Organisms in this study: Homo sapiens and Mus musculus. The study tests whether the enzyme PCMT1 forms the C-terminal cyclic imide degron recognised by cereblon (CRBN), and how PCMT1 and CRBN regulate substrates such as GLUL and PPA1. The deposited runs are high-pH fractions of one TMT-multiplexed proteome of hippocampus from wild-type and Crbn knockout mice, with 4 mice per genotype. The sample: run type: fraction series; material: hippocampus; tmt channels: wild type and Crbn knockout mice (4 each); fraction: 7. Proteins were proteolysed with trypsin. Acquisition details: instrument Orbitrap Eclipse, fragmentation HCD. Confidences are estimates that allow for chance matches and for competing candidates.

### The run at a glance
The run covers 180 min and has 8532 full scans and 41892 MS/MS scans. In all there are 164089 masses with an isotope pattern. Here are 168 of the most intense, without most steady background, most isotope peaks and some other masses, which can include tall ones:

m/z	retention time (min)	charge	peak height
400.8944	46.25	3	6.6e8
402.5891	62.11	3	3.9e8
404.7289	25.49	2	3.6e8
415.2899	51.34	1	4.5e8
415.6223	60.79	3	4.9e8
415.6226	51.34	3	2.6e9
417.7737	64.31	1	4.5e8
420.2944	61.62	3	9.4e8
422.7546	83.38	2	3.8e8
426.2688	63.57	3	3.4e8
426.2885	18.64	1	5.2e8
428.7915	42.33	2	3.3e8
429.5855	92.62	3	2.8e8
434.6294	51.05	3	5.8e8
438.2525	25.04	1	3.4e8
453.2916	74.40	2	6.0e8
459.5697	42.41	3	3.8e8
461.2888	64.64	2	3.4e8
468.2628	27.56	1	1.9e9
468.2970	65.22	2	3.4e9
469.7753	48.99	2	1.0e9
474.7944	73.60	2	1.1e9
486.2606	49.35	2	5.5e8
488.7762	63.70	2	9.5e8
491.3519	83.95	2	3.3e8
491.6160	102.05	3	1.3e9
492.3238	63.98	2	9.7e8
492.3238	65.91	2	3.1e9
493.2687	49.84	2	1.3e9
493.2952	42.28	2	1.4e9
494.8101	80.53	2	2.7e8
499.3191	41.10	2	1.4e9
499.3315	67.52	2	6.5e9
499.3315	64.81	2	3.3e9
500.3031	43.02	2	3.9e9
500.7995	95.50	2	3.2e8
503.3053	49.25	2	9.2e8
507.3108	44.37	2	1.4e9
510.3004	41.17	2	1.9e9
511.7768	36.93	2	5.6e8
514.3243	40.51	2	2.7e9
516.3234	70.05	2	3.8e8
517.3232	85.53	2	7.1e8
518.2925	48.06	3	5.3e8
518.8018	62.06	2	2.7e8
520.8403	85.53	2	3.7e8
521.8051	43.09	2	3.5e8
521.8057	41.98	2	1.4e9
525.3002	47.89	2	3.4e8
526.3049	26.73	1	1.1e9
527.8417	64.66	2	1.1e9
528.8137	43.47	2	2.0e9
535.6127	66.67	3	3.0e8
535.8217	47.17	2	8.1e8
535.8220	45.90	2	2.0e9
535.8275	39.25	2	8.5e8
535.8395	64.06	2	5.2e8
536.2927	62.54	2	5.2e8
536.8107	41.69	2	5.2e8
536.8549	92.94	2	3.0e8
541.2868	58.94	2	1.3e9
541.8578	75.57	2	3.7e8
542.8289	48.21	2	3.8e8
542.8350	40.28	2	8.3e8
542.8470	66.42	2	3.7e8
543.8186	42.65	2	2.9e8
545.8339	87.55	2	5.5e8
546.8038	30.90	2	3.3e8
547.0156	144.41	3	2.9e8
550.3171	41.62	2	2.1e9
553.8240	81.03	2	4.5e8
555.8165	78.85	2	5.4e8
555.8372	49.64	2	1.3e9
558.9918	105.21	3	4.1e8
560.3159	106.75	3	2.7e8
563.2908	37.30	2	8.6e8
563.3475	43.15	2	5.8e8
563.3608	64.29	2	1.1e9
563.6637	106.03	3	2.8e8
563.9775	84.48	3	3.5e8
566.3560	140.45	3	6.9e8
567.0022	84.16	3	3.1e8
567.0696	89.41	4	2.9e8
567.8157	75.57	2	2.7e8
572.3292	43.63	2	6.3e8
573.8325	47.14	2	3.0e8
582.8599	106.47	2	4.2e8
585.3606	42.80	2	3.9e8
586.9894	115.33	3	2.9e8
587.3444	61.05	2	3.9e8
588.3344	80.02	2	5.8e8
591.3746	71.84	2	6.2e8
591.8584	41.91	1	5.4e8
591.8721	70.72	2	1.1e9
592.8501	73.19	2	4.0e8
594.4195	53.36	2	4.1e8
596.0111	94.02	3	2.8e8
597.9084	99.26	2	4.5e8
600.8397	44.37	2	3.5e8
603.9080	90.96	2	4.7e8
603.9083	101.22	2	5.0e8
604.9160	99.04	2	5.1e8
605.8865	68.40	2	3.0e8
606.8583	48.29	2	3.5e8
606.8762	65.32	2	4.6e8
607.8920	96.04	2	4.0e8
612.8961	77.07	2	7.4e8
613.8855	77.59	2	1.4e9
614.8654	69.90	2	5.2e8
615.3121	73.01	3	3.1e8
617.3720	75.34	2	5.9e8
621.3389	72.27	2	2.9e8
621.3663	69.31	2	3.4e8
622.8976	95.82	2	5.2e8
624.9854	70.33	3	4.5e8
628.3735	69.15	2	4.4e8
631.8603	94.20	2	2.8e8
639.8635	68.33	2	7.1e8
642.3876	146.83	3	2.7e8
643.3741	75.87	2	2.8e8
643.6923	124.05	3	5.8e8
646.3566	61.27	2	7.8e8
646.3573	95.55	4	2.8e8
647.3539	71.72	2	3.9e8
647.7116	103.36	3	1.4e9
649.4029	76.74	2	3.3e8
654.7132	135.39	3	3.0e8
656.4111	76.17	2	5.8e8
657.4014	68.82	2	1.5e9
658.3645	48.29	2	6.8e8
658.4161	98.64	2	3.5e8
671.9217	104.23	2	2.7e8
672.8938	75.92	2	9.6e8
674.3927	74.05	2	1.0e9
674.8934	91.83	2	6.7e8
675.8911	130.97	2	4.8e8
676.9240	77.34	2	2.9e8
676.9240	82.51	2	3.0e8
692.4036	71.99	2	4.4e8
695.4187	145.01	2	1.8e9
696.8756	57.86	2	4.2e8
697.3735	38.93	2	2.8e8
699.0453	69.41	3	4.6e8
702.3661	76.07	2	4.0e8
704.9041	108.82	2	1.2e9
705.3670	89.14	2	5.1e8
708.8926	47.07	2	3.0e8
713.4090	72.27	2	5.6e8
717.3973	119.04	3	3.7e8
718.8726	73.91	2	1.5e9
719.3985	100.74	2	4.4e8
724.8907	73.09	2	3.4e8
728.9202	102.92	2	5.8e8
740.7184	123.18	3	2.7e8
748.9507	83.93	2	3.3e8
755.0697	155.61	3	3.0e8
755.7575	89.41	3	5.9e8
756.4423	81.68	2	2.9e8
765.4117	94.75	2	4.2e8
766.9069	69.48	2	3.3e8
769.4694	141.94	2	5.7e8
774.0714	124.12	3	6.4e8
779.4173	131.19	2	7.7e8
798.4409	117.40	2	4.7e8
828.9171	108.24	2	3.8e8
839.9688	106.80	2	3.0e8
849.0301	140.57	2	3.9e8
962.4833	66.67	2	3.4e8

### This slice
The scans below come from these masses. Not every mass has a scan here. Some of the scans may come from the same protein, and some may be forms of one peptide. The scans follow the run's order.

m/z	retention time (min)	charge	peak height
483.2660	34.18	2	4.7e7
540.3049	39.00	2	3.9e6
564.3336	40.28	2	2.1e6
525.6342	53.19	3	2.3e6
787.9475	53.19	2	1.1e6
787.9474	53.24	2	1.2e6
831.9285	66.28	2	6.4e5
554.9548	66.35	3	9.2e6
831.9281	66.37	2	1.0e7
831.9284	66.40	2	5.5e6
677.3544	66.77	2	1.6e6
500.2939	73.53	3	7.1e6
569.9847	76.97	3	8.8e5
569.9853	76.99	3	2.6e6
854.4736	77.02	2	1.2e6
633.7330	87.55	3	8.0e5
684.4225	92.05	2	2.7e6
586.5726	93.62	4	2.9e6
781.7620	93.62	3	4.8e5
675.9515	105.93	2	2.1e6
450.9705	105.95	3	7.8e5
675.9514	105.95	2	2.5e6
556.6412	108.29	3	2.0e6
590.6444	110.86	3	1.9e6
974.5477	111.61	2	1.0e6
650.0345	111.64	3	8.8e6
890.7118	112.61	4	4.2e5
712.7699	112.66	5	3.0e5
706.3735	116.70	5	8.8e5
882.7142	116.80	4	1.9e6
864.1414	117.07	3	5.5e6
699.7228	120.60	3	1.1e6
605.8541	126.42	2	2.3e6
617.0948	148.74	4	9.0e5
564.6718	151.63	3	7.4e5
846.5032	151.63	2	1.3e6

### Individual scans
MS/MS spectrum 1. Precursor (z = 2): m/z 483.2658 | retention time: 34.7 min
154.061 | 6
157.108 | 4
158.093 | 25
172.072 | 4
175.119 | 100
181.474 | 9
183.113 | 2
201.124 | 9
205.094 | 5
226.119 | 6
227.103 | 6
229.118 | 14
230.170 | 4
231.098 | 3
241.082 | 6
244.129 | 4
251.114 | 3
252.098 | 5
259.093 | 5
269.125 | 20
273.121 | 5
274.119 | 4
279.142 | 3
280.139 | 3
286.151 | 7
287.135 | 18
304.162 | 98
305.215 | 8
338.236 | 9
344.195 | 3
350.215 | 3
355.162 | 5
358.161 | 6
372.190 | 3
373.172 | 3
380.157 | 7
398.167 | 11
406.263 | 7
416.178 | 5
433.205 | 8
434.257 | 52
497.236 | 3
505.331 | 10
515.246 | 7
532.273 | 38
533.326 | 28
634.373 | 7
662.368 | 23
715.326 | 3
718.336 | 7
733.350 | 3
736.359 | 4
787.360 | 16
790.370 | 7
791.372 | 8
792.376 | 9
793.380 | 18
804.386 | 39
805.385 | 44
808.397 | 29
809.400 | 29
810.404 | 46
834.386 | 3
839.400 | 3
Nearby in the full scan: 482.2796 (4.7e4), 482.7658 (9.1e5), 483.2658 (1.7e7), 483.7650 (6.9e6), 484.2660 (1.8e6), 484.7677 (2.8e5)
Identified fragments: no ion series assigned
Possible peptides: no reliable match

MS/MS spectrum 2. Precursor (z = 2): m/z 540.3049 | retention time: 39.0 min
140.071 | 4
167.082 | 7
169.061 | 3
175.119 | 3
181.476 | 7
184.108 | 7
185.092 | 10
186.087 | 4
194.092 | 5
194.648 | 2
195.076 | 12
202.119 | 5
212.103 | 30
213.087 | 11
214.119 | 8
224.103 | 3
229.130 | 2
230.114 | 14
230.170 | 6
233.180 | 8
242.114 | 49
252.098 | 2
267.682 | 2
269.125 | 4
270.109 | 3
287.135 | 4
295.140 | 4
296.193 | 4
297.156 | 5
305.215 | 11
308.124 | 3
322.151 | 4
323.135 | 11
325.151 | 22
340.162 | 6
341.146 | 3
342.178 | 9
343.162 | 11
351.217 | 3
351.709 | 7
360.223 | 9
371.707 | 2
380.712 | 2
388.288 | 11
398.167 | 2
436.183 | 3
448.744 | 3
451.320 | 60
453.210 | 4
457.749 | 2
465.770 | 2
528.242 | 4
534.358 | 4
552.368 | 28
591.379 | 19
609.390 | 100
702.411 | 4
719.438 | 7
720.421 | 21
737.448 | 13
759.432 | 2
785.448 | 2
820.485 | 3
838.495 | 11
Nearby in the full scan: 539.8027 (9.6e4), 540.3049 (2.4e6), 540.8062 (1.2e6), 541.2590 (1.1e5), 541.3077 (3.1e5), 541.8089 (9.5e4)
Identified fragments:
  186.09 int(QG)
  202.12 int(QT-28)
  212.10 int(QT-18)
  214.12 a2
  224.10 b2-18
  230.11 int(QT)
  242.11 b2
  269.13 int(TQG-18)
  287.14 int(TQG)
  305.22 cleaved tag
  325.15 b3-18
  343.16 b3
  360.22 y4-18(2+)
  451.32 y1
  453.21 b4-18
  528.24 b5
  534.36 y2-18
  552.37 y2
  591.38 y3-18
  609.39 y3
  719.44 y4-18
  720.42 y4-17
  737.45 y4
  820.49 y5-18
  838.50 y5
Possible peptides: {"[+42.0106]-AQTQGTK[+304.2071]": "high, 99%"}

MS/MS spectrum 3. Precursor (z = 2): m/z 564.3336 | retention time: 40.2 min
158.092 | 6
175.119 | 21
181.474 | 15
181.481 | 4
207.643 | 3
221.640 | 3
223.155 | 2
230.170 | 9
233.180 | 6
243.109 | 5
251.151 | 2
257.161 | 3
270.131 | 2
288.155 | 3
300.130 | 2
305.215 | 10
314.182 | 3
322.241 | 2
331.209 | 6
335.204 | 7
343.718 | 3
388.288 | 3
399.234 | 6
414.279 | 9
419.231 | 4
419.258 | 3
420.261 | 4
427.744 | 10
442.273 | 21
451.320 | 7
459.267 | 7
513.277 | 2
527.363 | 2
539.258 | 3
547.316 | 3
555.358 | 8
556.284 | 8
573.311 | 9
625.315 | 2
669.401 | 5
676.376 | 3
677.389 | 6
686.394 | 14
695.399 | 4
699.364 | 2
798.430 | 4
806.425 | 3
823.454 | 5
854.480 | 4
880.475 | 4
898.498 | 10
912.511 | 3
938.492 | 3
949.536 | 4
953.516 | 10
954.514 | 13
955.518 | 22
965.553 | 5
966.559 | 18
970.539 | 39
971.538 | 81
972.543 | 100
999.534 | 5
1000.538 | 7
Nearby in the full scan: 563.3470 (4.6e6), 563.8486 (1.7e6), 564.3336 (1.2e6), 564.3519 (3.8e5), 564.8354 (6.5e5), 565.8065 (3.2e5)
Identified fragments:
  158.09 y1-17
  175.12 y1
  257.16 y2-17
  300.13 int(NQG)
  305.22 cleaved tag
  314.18 y3-17
  331.21 y3
  399.23 b4(2+)
  414.28 a1
  419.23 b5-17(2+)
  427.74 b5(2+)
  442.27 b1
  459.27 y4
  527.36 a2
  555.36 b2
  556.28 y5-17
  573.31 y5
  669.40 b3
  686.39 y6
  854.48 b5
Possible peptides: {"[+304.2071]-HLNQGVR": "high, 99%"}

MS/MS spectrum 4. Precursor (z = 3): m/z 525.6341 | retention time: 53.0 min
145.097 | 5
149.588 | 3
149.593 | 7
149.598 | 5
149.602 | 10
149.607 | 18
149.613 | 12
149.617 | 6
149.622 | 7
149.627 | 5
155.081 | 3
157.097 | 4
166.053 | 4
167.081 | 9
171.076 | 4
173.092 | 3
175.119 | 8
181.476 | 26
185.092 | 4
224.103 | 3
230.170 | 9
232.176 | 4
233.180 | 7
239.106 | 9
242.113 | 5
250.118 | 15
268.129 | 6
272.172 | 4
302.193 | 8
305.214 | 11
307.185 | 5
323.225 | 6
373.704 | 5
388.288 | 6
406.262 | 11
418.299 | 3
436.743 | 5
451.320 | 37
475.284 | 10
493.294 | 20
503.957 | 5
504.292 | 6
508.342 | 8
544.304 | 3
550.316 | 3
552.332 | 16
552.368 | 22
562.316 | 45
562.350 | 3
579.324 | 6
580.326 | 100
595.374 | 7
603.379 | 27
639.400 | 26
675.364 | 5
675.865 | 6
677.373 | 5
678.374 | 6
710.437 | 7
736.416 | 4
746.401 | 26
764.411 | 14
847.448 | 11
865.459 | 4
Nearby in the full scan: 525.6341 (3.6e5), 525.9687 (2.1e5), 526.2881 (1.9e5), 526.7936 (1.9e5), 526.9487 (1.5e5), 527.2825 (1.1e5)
Identified fragments:
  145.10 int(TA-28)
  155.08 int(TA-18)
  157.10 int(SP-28)
  167.08 int(SP-18)
  173.09 int(TA)
  185.09 int(SP)
  305.21 cleaved tag
  406.26 b1
  451.32 y1
  475.28 b2-18
  493.29 b2
  552.33 a3
  552.37 y2
  562.32 b3-18
  580.33 b3
  639.40 y3
  677.37 b4
  710.44 y4
  736.42 a5
  746.40 b5-18
  764.41 b5
  847.45 b6-18
  865.46 b6
Possible peptides: {"[+304.2071]-TSSPSTASTK[+304.2071]": "high, 99%"}

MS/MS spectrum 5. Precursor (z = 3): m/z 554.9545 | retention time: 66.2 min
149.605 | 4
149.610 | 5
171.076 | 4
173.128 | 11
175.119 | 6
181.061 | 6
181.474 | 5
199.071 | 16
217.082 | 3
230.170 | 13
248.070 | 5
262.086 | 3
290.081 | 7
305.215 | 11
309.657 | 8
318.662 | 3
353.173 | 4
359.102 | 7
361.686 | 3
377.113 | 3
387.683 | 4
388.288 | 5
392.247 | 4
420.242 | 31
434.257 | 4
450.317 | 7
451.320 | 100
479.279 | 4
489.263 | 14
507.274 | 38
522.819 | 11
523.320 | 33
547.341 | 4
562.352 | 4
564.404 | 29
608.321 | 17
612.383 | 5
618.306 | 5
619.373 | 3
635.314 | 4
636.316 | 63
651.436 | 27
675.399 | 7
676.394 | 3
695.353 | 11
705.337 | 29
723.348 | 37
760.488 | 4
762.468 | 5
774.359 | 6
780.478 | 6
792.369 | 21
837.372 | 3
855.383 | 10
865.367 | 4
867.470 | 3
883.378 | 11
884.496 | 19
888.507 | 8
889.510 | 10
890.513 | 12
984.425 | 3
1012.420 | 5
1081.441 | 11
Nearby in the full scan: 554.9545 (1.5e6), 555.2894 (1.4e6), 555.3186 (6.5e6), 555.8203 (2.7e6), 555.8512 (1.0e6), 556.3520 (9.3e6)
Identified fragments:
  199.07 int(SE-18)
  217.08 int(SE)
  248.07 int(SC[+57.0215])
  262.09 int(C[+57.0215]E-28)
  290.08 int(C[+57.0215]E)
  305.22 cleaved tag
  359.10 int(ESC[+57.0215]-18)
  377.11 int(ESC[+57.0215])
  392.25 a1
  420.24 b1
  451.32 y1
  479.28 a2
  489.26 b2-18
  507.27 b2
  564.40 y2
  608.32 a3
  618.31 b3-18
  636.32 b3
  651.44 y3
  695.35 a4
  705.34 b4-18
  723.35 b4
  762.47 y4-18
  780.48 y4
  855.38 a5
  865.37 b5-18
  883.38 b5
  984.43 a6
  1012.42 b6
  1081.44 b7-18
Possible peptides: {"[+304.2071]-DSESC[+57.0215]ESLK[+304.2071]": "high, 99%"}

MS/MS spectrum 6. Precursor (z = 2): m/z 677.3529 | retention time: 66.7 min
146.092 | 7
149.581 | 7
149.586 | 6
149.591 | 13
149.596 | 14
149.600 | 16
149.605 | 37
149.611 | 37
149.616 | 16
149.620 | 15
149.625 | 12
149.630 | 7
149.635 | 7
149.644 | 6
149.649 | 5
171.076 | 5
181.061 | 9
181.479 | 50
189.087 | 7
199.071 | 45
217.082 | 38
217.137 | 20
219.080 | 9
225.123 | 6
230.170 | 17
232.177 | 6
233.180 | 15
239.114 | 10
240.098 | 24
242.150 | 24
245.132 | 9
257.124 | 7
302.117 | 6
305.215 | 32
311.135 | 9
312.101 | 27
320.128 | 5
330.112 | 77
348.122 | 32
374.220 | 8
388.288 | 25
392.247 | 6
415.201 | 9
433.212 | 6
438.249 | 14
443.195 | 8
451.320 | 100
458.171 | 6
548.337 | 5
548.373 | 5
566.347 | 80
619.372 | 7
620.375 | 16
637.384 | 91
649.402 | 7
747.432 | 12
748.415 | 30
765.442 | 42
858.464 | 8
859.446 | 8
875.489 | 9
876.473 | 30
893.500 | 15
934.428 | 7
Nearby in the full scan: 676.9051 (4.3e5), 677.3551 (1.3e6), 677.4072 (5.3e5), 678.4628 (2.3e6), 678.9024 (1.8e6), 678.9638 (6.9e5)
Identified fragments:
  305.22 cleaved tag
  320.13 a3
  330.11 b3-18
  348.12 b3
  374.22 y4-18(2+)
  438.25 y5-18(2+)
  443.20 b4-18
  451.32 y1
  619.37 y3-18
  637.38 y3
  747.43 y4-18
  748.42 y4-17
  765.44 y4
  875.49 y5-18
  876.47 y5-17
  893.50 y5
Possible peptides: {"[+42.0106]-M[+15.9949]ASLQQGEK[+304.2071]": "fairly high, 85%"}

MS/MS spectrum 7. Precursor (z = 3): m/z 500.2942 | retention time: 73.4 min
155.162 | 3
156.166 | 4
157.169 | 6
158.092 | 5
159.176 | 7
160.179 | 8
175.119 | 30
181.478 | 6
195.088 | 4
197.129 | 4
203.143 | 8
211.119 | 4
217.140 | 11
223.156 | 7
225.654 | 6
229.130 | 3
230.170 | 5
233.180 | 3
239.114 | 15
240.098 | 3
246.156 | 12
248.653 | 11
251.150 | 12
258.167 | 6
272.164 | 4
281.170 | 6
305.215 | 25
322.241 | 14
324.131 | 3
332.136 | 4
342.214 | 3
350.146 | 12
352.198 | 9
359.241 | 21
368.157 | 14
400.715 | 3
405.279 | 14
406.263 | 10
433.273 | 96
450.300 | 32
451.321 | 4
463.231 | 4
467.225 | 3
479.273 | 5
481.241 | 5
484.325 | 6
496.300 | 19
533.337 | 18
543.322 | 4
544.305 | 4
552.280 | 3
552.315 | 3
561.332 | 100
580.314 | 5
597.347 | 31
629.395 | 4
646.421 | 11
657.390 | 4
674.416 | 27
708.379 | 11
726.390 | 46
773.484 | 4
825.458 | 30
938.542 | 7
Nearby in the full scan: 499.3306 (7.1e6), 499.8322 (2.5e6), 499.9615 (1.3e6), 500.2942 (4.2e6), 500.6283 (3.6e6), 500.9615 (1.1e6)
Identified fragments:
  158.09 y1-17
  175.12 y1
  211.12 int(TH-28)
  223.16 int(HL-28)
  229.13 y2-17
  239.11 int(TH)
  246.16 y2
  248.65 y4(2+)
  251.15 int(HL)
  305.22 cleaved tag
  342.21 y3-17
  350.15 int(ETH-18)
  352.20 int(THL)
  359.24 y3
  368.16 int(ETH)
  405.28 a1
  433.27 b1
  467.23 int(VETH)
  479.27 y4-17
  481.24 int(ETHL)
  496.30 y4
  533.34 a2
  543.32 b2-18
  544.31 b2-17
  561.33 b2
  597.35 y5
  646.42 a3
  657.39 b3-17
  674.42 b3
  708.38 y6-18
  726.39 y6
  773.48 b4
  825.46 y7
  938.54 y8
Possible peptides: {"[+304.2071]-QQLVETHLAR": "high, 99%"}

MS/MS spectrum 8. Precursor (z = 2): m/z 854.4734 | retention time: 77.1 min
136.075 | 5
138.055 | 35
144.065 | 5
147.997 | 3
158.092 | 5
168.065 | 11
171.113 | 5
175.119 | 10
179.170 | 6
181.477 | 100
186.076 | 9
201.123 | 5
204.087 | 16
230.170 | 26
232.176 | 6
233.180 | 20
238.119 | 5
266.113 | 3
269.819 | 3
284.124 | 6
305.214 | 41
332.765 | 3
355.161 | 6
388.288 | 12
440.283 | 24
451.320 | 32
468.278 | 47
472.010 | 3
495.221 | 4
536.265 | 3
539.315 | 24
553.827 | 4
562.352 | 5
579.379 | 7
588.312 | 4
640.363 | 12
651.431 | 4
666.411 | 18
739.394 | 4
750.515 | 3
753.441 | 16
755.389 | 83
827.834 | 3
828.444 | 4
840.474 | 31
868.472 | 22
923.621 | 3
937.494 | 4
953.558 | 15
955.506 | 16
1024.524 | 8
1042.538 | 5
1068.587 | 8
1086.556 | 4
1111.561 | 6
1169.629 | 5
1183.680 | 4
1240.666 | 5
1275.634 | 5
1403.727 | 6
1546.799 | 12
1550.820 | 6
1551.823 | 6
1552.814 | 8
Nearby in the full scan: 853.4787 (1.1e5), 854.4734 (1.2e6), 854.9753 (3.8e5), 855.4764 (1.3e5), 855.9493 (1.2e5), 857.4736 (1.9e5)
Identified fragments:
  136.08 imm Y
  201.12 int(IS)
  305.21 cleaved tag
  440.28 a1
  451.32 y1
  468.28 b1
  539.32 b2
  562.35 y2-17
  579.38 y2
  640.36 b3
  666.41 y3
  753.44 y4
  755.39 b4
  840.47 y5
  868.47 b5
  937.49 b6-18
  953.56 y6
  955.51 b6
  1024.52 b7-18
  1042.54 b7
  1068.59 y7
  1111.56 b8-18
  1169.63 y8
  1240.67 y9
Possible peptides: {"[+304.2071]-YATDISSSQK[+304.2071]": "high, 99%"}

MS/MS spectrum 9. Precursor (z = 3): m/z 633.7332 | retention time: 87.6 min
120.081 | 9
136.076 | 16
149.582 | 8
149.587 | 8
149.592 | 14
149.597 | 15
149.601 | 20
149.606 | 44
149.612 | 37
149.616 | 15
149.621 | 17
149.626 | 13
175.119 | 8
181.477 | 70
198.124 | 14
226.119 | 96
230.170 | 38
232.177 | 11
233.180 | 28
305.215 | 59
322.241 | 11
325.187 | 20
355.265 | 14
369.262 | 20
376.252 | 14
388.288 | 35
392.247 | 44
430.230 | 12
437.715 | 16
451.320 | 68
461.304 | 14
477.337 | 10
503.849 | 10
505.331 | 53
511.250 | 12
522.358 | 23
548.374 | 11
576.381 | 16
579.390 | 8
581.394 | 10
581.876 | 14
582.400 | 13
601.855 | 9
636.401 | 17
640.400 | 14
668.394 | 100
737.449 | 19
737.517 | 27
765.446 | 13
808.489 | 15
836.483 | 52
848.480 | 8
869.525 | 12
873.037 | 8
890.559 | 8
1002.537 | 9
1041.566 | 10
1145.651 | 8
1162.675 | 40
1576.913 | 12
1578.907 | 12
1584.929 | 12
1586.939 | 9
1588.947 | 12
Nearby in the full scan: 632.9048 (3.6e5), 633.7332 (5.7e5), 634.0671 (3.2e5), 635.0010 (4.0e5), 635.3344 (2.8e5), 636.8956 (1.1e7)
Identified fragments:
  305.22 cleaved tag
  369.26 b1(2+)
  430.23 int(SLQT)
  451.32 y1
  461.30 b3(2+)
  505.33 y2-17
  522.36 y2
  581.88 b5(2+)
  636.40 y3
  737.45 y4
  737.52 b1
  848.48 y5-17
  1145.65 y8-17
  1162.68 y8
Possible peptides: {"[+304.2071]-K[+304.2071]PSLQTNAK[+304.2071]": "high, 99%"}

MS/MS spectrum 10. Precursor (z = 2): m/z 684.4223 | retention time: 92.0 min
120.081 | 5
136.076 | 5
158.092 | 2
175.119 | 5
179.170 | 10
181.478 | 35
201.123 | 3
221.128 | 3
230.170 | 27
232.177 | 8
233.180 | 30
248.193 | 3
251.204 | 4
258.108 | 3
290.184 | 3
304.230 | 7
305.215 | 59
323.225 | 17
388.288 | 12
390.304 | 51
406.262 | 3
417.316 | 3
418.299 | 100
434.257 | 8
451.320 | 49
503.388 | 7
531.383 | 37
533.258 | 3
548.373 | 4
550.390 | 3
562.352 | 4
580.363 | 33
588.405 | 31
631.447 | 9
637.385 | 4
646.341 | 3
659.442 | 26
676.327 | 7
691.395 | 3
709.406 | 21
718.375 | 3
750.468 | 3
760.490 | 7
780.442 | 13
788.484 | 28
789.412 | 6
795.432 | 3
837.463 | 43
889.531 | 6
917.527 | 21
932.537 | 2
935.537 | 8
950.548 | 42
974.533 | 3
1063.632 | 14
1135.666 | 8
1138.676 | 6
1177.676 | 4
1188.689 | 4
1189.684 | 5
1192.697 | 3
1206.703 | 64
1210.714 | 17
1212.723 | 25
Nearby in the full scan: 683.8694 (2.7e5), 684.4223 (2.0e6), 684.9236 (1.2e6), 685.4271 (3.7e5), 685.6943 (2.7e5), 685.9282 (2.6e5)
Identified fragments:
  258.11 int(GAE)
  305.22 cleaved tag
  390.30 a1
  418.30 b1
  451.32 y1
  503.39 a2
  531.38 b2
  562.35 y2-18
  580.36 y2
  588.41 b3
  631.45 a4
  659.44 b4
  691.40 y3-18
  709.41 y3
  760.49 a5
  780.44 y4
  788.48 b5
  837.46 y5
  889.53 a6
  917.53 b6
  932.54 y6-18
  950.55 y6
Possible peptides: {"[+304.2071]-LIGAEEK[+304.2071]": "fairly high, 90%", "[+304.2071]-LLGAEEK[+304.2071]": "very low, 5%"}
I/L variants: identical fragment masses.

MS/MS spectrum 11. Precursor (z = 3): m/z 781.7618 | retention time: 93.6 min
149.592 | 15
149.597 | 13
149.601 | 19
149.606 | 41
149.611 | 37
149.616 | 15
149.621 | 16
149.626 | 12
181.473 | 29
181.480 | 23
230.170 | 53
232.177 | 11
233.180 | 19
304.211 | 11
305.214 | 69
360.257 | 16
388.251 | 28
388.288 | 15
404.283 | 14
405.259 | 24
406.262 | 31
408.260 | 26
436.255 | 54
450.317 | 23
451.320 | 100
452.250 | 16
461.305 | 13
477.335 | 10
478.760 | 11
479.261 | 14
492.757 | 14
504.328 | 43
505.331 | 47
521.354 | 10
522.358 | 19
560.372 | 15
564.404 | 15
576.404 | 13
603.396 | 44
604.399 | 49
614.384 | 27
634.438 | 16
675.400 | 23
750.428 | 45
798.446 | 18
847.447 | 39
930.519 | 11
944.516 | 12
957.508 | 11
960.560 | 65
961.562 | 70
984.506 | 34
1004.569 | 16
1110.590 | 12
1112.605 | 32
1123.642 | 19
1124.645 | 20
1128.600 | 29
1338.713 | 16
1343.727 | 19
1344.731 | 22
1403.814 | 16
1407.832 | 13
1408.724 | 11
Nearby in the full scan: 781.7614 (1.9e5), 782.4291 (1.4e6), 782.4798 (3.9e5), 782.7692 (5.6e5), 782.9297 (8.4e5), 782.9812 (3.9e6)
Identified fragments:
  305.21 cleaved tag
  404.28 b1
  451.32 y1
  461.31 b2
  492.76 b7(2+)
  560.37 b3
  564.40 y2
  675.40 b4
  847.45 b6
  984.51 b7
  1123.64 y7
  1124.65 y7+i
Possible peptides: {"[+304.2071]-VGVN[+0.9840]GDHHVPGNQYLK[+304.2071]": "high, 99%"}

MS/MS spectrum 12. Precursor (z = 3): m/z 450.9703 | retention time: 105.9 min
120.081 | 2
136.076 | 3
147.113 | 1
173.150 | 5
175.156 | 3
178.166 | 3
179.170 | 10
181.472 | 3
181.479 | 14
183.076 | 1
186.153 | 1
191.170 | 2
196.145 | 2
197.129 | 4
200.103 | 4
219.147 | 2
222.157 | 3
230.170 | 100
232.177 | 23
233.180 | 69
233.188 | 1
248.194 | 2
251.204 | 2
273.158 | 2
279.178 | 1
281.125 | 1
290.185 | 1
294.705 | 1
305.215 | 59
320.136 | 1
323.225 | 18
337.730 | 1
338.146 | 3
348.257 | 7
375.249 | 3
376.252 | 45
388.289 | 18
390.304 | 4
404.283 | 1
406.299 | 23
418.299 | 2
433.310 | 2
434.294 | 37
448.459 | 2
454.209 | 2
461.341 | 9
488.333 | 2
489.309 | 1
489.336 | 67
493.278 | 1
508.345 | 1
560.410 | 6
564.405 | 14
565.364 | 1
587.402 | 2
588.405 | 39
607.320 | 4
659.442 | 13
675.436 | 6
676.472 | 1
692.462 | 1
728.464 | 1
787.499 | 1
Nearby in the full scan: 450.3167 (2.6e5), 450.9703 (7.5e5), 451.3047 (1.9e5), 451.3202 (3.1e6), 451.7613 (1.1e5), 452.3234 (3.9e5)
Identified fragments:
  305.22 cleaved tag
  348.26 a1
  376.25 b1
  433.31 y1-18
  434.29 y1-17
  461.34 a2
  488.33 y6(2+)
  489.34 b2
  560.41 a3
  564.41 y2
  588.41 b3
  659.44 b4
  675.44 y3-17
  692.46 y3
  787.50 b5
Possible peptides: {"[+304.2071]-ALVAQLK[+304.2071]": "fairly high, 90%"}

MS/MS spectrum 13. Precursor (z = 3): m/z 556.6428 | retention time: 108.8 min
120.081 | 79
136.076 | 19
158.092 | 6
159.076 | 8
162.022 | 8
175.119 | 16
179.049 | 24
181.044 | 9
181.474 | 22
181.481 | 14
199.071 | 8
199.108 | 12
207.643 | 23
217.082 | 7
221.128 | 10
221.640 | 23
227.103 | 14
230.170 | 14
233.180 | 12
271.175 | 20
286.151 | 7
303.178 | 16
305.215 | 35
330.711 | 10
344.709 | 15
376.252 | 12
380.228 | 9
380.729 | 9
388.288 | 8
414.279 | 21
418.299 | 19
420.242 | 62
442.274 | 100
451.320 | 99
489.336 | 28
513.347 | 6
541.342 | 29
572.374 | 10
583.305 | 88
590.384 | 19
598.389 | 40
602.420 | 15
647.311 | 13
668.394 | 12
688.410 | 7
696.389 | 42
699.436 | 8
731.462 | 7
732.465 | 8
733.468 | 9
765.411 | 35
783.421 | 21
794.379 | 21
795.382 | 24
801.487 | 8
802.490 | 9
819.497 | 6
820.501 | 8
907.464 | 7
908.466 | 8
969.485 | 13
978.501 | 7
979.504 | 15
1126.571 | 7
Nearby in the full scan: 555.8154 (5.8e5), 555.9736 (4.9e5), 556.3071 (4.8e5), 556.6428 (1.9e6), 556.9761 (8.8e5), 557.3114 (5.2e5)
Identified fragments:
  120.08 imm F
  136.08 imm Y
  305.22 cleaved tag
  420.24 b1
  451.32 y1
  583.31 b2
  598.39 y2
  668.39 a3
  696.39 b3
  699.44 y3
  765.41 b4-18
  783.42 b4
  969.49 b6
Possible peptides: {"[+304.2071]-DYLSADTFK[+304.2071]": "high, 99%"}

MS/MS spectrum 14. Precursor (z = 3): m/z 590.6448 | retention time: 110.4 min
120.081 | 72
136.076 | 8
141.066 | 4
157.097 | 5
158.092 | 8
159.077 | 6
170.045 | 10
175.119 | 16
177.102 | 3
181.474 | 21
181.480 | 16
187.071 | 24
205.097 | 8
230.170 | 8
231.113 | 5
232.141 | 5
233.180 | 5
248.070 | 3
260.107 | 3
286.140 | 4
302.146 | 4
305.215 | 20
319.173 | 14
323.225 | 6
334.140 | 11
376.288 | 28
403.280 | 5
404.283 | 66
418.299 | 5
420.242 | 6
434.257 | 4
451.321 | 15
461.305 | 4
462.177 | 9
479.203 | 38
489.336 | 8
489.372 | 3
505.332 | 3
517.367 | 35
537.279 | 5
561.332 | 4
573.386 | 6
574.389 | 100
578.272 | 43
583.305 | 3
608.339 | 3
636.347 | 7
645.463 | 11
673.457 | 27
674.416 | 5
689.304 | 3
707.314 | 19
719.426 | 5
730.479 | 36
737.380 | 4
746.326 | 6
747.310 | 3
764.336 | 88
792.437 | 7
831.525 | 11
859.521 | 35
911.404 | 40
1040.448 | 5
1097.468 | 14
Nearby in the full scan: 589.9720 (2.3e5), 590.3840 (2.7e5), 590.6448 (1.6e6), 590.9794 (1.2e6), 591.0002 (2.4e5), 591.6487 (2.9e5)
Identified fragments:
  120.08 imm F
  157.10 int(GV)
  158.09 y1-17
  159.08 int(GE-28)
  175.12 y1
  177.10 int(FG-28)
  187.07 int(GE)
  205.10 int(FG)
  232.14 y2
  248.07 int(C[+57.0215]S)
  260.11 int(VC[+57.0215])
  286.14 int(VGE)
  302.15 y3-17
  305.22 cleaved tag
  319.17 y3
  334.14 int(GEF)
  376.29 a1
  404.28 b1
  462.18 y4-17
  479.20 y4
  489.37 a2
  517.37 b2
  574.39 b3
  578.27 y5
  645.46 a4
  673.46 b4
  689.30 y6-18
  707.31 y6
  730.48 b5
  746.33 y7-18
  747.31 y7-17
  764.34 y7
  831.53 a6
  859.52 b6
  911.40 y8
  1040.45 y9
  1097.47 y10
Possible peptides: {"[+304.2071]-VIGVGEFGEVC[+57.0215]SGR": "high, 99%"}

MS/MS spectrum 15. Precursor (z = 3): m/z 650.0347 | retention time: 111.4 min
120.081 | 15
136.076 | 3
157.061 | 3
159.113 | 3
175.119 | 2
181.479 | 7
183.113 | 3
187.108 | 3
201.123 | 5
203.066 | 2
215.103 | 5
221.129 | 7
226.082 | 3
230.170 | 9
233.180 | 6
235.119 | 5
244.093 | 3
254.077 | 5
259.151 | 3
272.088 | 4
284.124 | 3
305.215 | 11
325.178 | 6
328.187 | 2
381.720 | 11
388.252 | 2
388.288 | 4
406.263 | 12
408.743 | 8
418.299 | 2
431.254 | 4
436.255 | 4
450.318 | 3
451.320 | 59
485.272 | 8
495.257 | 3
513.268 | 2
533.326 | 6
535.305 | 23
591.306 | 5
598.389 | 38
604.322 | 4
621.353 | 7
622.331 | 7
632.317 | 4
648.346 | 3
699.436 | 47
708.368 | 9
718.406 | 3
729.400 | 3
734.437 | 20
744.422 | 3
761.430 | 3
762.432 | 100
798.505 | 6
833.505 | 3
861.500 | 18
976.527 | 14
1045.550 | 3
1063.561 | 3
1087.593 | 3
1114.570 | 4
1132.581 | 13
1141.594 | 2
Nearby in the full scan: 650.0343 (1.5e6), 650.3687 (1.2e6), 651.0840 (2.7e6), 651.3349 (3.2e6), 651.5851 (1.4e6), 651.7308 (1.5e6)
Identified fragments:
  120.08 imm F
  159.11 int(SV-28)
  183.11 int(VT-18)
  187.11 int(SV)
  201.12 int(VT)
  203.07 int(DS)
  215.10 int(VD)
  226.08 int(EN-18)
  244.09 int(EN)
  305.22 cleaved tag
  328.19 int(LVD)
  406.26 b1
  451.32 y1
  535.31 b2
  598.39 y2
  621.35 a3
  632.32 b3-17
  699.44 y3
  734.44 a4
  744.42 b4-18
  762.43 b4
  798.51 y4
  833.51 a5
  861.50 b5
  976.53 b6
  1045.55 b7-18
  1063.56 b7
  1087.59 y7
  1132.58 b8-18
Possible peptides: {"[+304.2071]-TENLVDSSVTFK[+304.2071]": "high, 99%"}

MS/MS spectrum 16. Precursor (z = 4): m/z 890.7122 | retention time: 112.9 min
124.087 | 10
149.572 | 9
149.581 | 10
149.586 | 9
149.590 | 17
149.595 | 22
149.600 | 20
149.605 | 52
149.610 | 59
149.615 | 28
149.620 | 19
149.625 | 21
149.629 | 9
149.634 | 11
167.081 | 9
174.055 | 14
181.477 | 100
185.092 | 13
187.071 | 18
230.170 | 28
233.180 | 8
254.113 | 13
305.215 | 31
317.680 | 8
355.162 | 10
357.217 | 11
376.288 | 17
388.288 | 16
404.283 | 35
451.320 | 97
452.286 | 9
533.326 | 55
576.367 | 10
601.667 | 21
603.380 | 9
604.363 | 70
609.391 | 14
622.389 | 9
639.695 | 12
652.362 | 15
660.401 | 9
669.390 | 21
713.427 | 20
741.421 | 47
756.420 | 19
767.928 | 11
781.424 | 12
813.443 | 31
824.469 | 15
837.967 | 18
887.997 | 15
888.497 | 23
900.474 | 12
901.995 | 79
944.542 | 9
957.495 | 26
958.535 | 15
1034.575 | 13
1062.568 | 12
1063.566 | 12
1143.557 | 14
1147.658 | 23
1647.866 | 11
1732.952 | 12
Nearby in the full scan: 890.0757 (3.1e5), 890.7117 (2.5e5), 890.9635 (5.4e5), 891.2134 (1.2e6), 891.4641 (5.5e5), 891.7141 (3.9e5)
Identified fragments:
  167.08 int(PS-18)
  185.09 int(PS)
  187.07 int(EG)
  305.22 cleaved tag
  376.29 a1
  404.28 b1
  451.32 y1
  452.29 int(PIIQ)
  533.33 b2
  576.37 a3
  601.67 b13(3+)
  604.36 b3
  652.36 y2-17
  669.39 y2
  713.43 a4
  741.42 b4
  756.42 y3
  781.42 b11(2+)
  813.44 y4
  837.97 b12(2+)
  900.47 y5
  902.00 b13(2+)
  957.50 y6
  958.54 b14(2+)
  1143.56 y8
Possible peptides: {"[+304.2071]-VEAHPENNRPIIQIPSSTEGEGSGSW[+31.9898]K[+304.2071]": "fairly high, 90%"}

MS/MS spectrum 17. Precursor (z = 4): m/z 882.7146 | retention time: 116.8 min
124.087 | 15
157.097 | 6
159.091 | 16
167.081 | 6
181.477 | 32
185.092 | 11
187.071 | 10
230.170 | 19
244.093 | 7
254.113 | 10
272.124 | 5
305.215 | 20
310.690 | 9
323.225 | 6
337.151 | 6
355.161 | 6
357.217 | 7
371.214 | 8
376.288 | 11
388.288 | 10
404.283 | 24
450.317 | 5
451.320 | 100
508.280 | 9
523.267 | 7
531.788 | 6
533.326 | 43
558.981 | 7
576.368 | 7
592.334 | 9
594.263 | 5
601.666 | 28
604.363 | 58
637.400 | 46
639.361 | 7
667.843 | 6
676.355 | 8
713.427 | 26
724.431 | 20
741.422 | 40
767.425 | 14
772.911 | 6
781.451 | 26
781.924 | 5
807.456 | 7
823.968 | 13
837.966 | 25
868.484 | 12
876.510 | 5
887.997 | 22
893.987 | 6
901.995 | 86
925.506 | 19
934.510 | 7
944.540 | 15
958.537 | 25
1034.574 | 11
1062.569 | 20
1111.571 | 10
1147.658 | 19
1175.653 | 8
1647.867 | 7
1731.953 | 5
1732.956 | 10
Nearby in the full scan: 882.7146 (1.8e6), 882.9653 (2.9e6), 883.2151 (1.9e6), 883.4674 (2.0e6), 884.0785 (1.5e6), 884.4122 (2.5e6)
Against scan 16, this peptide measures about 31.99 Da lighter. Shared peaks include scan 16's b2, b3, b4, b12(2+), b13(2+), b13(3+), b14(2+) and y1. Shifted by that mass: scan 16's y2 to 637.40, y3 to 724.43, y4 to 781.45, y5 to 868.48, y6 to 925.51.
Identified fragments:
  157.10 int(PS-28)
  159.09 imm W
  167.08 int(PS-18)
  185.09 int(PS)
  187.07 int(EG)
  244.09 int(EN)
  254.11 int(PSS-18)
  272.12 int(PSS)
  305.22 cleaved tag
  310.69 y2-17(2+)
  371.21 b4(2+)
  376.29 a1
  404.28 b1
  451.32 y1
  533.33 b2
  558.98 b12(3+)
  576.37 a3
  601.67 b13(3+)
  604.36 b3
  637.40 y2
  639.36 b14(3+)
  667.84 b9-17(2+)
  676.36 b9(2+)
  713.43 a4
  724.43 y3
  741.42 b4
  772.91 b11-17(2+)
  781.45 y4
  837.97 b12(2+)
  868.48 y5
  902.00 b13(2+)
  925.51 y6
  958.54 b14(2+)
  1111.57 y8
Possible peptides: {"[+304.2071]-VEAHPENNRPIIQIPSSTEGEGSGSWK[+304.2071]": "high, 99%"}

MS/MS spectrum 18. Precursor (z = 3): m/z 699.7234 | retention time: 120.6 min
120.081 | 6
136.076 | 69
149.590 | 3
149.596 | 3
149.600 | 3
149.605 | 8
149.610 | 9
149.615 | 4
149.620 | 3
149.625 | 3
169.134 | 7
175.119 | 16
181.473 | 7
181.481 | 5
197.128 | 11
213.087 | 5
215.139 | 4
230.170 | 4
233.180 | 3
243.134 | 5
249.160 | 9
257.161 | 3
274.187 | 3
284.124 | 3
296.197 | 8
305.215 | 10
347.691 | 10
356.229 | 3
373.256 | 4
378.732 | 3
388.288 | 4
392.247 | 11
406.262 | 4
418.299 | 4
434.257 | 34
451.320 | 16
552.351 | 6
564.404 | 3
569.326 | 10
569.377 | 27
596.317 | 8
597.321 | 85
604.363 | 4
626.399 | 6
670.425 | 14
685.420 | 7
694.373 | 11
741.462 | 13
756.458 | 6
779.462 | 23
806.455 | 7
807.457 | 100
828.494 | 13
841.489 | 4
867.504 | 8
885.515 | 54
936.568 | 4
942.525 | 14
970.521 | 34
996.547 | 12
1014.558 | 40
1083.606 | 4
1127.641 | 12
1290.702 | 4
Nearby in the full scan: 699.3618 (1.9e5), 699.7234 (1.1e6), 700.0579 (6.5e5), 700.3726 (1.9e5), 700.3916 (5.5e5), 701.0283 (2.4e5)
Identified fragments:
  136.08 imm Y
  169.13 int(PV-28)
  175.12 y1
  197.13 int(PV)
  215.14 int(IE-28)
  243.13 int(IE)
  257.16 y2-17
  274.19 y2
  296.20 int(PVV)
  305.22 cleaved tag
  356.23 y3-17
  373.26 y3
  406.26 a1
  434.26 b1
  552.35 y5-17
  569.33 a2
  569.38 y5
  597.32 b2
  670.43 y6
  694.37 b3
  741.46 y7
  779.46 a4
  807.46 b4
  828.49 y8
  867.50 y9-18
  885.52 y9
  942.53 a5
  970.52 b5
  996.55 y10-18
  1014.56 y10
  1083.61 b6
  1127.64 y11
  1290.70 y12
Possible peptides: {"[+304.2071]-EYPLYIEGSATPVVVR": "high, 99%"}

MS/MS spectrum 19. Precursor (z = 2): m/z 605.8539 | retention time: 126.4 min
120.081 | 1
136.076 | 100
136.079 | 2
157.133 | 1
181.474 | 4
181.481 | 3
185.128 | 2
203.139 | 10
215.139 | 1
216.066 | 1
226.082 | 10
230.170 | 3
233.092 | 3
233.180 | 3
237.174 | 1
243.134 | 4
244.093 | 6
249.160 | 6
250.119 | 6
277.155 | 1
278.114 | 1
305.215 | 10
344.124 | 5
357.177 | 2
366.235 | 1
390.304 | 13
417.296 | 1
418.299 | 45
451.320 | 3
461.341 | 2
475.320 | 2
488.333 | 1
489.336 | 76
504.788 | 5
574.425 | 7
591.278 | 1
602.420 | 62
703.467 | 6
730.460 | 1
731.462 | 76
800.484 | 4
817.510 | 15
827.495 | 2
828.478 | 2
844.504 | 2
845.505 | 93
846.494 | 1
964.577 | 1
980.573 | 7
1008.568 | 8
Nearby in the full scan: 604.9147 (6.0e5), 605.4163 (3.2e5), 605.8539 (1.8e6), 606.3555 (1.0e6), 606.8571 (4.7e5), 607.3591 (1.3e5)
Identified fragments:
  136.08 imm Y
  185.13 y2-18
  203.14 y2
  215.14 int(LE-28)
  226.08 int(EN-18)
  243.13 int(LE)
  244.09 int(EN)
  249.16 int(YL-28)
  250.12 int(NY-28)
  277.16 int(YL)
  278.11 int(NY)
  305.22 cleaved tag
  357.18 int(LEN)
  390.30 a1
  418.30 b1
  461.34 a2
  489.34 b2
  574.43 a3
  591.28 y5-18
  602.42 b3
  703.47 a4
  731.46 b4
  817.51 a5
  827.50 b5-18
  828.48 b5-17
  845.51 b5
  980.57 a6
  1008.57 b6
Possible peptides: {"[+304.2071]-IALENYLA": "high, 99%"}

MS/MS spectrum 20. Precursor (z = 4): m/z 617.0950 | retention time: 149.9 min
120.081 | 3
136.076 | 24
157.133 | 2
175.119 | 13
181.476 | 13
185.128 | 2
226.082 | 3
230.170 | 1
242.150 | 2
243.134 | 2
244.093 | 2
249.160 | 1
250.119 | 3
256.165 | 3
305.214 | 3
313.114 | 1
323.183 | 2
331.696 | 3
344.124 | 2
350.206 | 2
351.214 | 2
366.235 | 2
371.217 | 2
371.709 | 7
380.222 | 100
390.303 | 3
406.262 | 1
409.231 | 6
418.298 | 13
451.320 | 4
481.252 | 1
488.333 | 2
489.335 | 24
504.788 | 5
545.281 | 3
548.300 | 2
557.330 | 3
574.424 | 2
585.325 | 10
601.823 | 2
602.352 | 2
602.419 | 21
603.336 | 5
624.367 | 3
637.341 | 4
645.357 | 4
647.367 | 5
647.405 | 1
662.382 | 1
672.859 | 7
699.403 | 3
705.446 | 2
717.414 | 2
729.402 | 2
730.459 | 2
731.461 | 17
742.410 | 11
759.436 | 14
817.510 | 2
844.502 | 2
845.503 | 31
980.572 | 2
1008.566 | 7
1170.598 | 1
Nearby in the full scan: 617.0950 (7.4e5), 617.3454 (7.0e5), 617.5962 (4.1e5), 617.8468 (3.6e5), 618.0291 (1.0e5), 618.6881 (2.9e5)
Against scan 19, the neutral mass is about 1254.66 Da heavier. Shared peaks include that scan's b1, b2, b3, b4, b5 and b6.
Identified fragments:
  136.08 imm Y
  157.13 int(AL-28)
  175.12 y1
  185.13 int(AL)
  226.08 int(EN-18)
  242.15 int(LQ)
  243.13 int(LE)
  244.09 int(EN)
  256.17 int(LAA)
  305.21 cleaved tag
  323.18 y5-17(2+)
  331.70 y5(2+)
  351.21 int(PPR)
  371.71 y6-17(2+)
  380.22 y6(2+)
  390.30 a1
  409.23 y3
  418.30 b1
  481.25 y8(2+)
  489.34 b2
  545.28 y9(2+)
  548.30 y4-17
  574.42 a3
  585.33 int(PPRPH)
  601.82 y10(2+)
  602.42 b3
  637.34 y11(2+)
  645.36 y5-17
  662.38 y5
  672.86 y12(2+)
  729.40 y13(2+)
  731.46 b4
  742.41 y6-17
  759.44 y6
  817.51 a5
  845.50 b5
  980.57 a6
  1008.57 b6
Possible peptides: {"[+304.2071]-IALENYLAALQSDPPRPHR": "high, 99%"}

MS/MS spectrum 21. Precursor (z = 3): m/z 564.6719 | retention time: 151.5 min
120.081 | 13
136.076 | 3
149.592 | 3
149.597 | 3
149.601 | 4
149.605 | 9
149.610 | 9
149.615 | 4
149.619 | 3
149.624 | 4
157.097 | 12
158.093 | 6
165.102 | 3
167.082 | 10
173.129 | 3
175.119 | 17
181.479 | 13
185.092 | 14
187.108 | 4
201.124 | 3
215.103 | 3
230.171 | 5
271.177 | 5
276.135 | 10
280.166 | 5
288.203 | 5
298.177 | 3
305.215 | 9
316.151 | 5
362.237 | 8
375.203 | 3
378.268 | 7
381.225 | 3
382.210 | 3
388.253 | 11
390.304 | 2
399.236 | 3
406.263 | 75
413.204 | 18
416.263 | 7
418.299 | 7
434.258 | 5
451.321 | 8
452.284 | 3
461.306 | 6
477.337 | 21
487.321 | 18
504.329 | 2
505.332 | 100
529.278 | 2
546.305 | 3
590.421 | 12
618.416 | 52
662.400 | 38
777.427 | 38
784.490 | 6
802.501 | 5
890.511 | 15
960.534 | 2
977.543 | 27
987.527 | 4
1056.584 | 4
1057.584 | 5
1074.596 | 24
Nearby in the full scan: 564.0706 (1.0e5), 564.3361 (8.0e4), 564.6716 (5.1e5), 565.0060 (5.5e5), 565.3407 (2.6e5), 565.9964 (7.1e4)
Identified fragments:
  120.08 imm F
  157.10 int(PS-28)
  158.09 y1-17
  167.08 int(PS-18)
  173.13 int(SL-28)
  175.12 y1
  185.09 int(PS)
  187.11 int(DV-28)
  201.12 int(SL)
  215.10 int(DV)
  271.18 y2-17
  276.14 int(FQ)
  280.17 int(IPS-18)
  288.20 y2
  298.18 int(IPS)
  305.22 cleaved tag
  316.15 int(SLD)
  375.20 int(VFQ)
  378.27 a1
  399.24 y3-17
  406.26 b1
  413.20 int(PSLD)
  416.26 y3
  477.34 a2
  487.32 b2-18
  505.33 b2
  546.31 y4-17
  590.42 a3
  618.42 b3
  662.40 y5
  777.43 y6
  784.49 b5-18
  802.50 b5
  890.51 y7
  977.54 y8
  1056.58 y9-18
  1057.58 y9-18+i
  1074.60 y9
Possible peptides: {"[+304.2071]-TVIPSLDVFQLR": "high, 99%"}

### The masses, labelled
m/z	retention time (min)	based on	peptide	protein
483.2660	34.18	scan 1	unassigned	-
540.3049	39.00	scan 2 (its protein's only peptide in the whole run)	[+42.0106]-AQTQGTK[+304.2071]	Hdac1 (rests on one peptide)
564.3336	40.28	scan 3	[+304.2071]-HLNQGVR	Epha4
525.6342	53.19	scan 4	[+304.2071]-TSSPSTASTK[+304.2071]	Apc
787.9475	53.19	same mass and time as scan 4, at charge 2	[+304.2071]-TSSPSTASTK[+304.2071]	Apc
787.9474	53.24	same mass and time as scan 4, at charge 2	[+304.2071]-TSSPSTASTK[+304.2071]	Apc
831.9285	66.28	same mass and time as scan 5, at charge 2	[+304.2071]-DSESC[+57.0215]ESLK[+304.2071]	Plppr4
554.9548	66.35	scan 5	[+304.2071]-DSESC[+57.0215]ESLK[+304.2071]	Plppr4
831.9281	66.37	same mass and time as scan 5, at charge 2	[+304.2071]-DSESC[+57.0215]ESLK[+304.2071]	Plppr4
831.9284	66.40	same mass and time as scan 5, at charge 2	[+304.2071]-DSESC[+57.0215]ESLK[+304.2071]	Plppr4
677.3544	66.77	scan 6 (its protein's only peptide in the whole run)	[+42.0106]-M[+15.9949]ASLQQGEK[+304.2071]	Srrm4 (rests on one peptide)
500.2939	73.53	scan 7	[+304.2071]-QQLVETHLAR	Aplp2
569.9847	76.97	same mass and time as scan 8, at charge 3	[+304.2071]-YATDISSSQK[+304.2071]	Apc
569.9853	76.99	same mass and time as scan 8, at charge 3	[+304.2071]-YATDISSSQK[+304.2071]	Apc
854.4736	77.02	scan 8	[+304.2071]-YATDISSSQK[+304.2071]	Apc
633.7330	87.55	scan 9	[+304.2071]-K[+304.2071]PSLQTNAK[+304.2071]	Apc
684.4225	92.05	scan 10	[+304.2071]-LIGAEEK[+304.2071]	Aplp2 (or a close relative)
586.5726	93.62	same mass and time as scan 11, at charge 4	[+304.2071]-VGVN[+0.9840]GDHHVPGNQYLK[+304.2071]	Plppr4
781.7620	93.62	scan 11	[+304.2071]-VGVN[+0.9840]GDHHVPGNQYLK[+304.2071]	Plppr4
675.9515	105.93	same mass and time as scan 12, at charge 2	[+304.2071]-ALVAQLK[+304.2071]	Apc
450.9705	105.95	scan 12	[+304.2071]-ALVAQLK[+304.2071]	Apc
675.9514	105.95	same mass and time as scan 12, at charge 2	[+304.2071]-ALVAQLK[+304.2071]	Apc
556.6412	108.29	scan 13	[+304.2071]-DYLSADTFK[+304.2071]	Erap1
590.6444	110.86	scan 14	[+304.2071]-VIGVGEFGEVC[+57.0215]SGR	Epha4
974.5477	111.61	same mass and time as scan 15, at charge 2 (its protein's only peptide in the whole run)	[+304.2071]-TENLVDSSVTFK[+304.2071]	Vamp7 (rests on one peptide)
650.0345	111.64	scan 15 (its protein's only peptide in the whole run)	[+304.2071]-TENLVDSSVTFK[+304.2071]	Vamp7 (rests on one peptide)
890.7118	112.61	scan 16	[+304.2071]-VEAHPENNRPIIQIPSSTEGEGSGSW[+31.9898]K[+304.2071]	Plppr4
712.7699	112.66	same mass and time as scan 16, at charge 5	[+304.2071]-VEAHPENNRPIIQIPSSTEGEGSGSW[+31.9898]K[+304.2071]	Plppr4
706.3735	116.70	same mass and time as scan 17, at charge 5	[+304.2071]-VEAHPENNRPIIQIPSSTEGEGSGSWK[+304.2071]	Plppr4
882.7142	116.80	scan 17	[+304.2071]-VEAHPENNRPIIQIPSSTEGEGSGSWK[+304.2071]	Plppr4
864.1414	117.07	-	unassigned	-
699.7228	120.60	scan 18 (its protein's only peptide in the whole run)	[+304.2071]-EYPLYIEGSATPVVVR	Frmd4a (rests on one peptide)
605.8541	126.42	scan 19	[+304.2071]-IALENYLA	Aplp2
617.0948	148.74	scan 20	[+304.2071]-IALENYLAALQSDPPRPHR	Aplp2
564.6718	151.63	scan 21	[+304.2071]-TVIPSLDVFQLR	Pitpnm2
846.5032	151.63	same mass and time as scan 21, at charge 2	[+304.2071]-TVIPSLDVFQLR	Pitpnm2

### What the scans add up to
- Scans 3 and 14: 2 peptides of Ephrin type-A receptor 4 (Epha4, Q03137). These scans cover residues 588-594 and 626-639 of its 986 residues.
- Scans 4, 8, 9 and 12: 4 peptides of Adenomatous polyposis coli protein (Apc, Q61315). These scans cover residues 526-532, 1182-1191, 1811-1819 and 2348-2357 of its 2845 residues.
- Scans 5, 11, 16 and 17: 3 peptides of Phospholipid phosphatase-related protein type 4 (Plppr4, Q7TME0). These scans cover residues 490-505, 625-651 and 672-680 of its 766 residues.
- Scans 7, 10, 19 and 20: 4 peptides of Amyloid beta precursor like protein 2 (Aplp2, Q06335). These scans cover residues 394-403, 414-432 and 579-585 of its 707 residues. 1 of the peptides could also come from a close relative.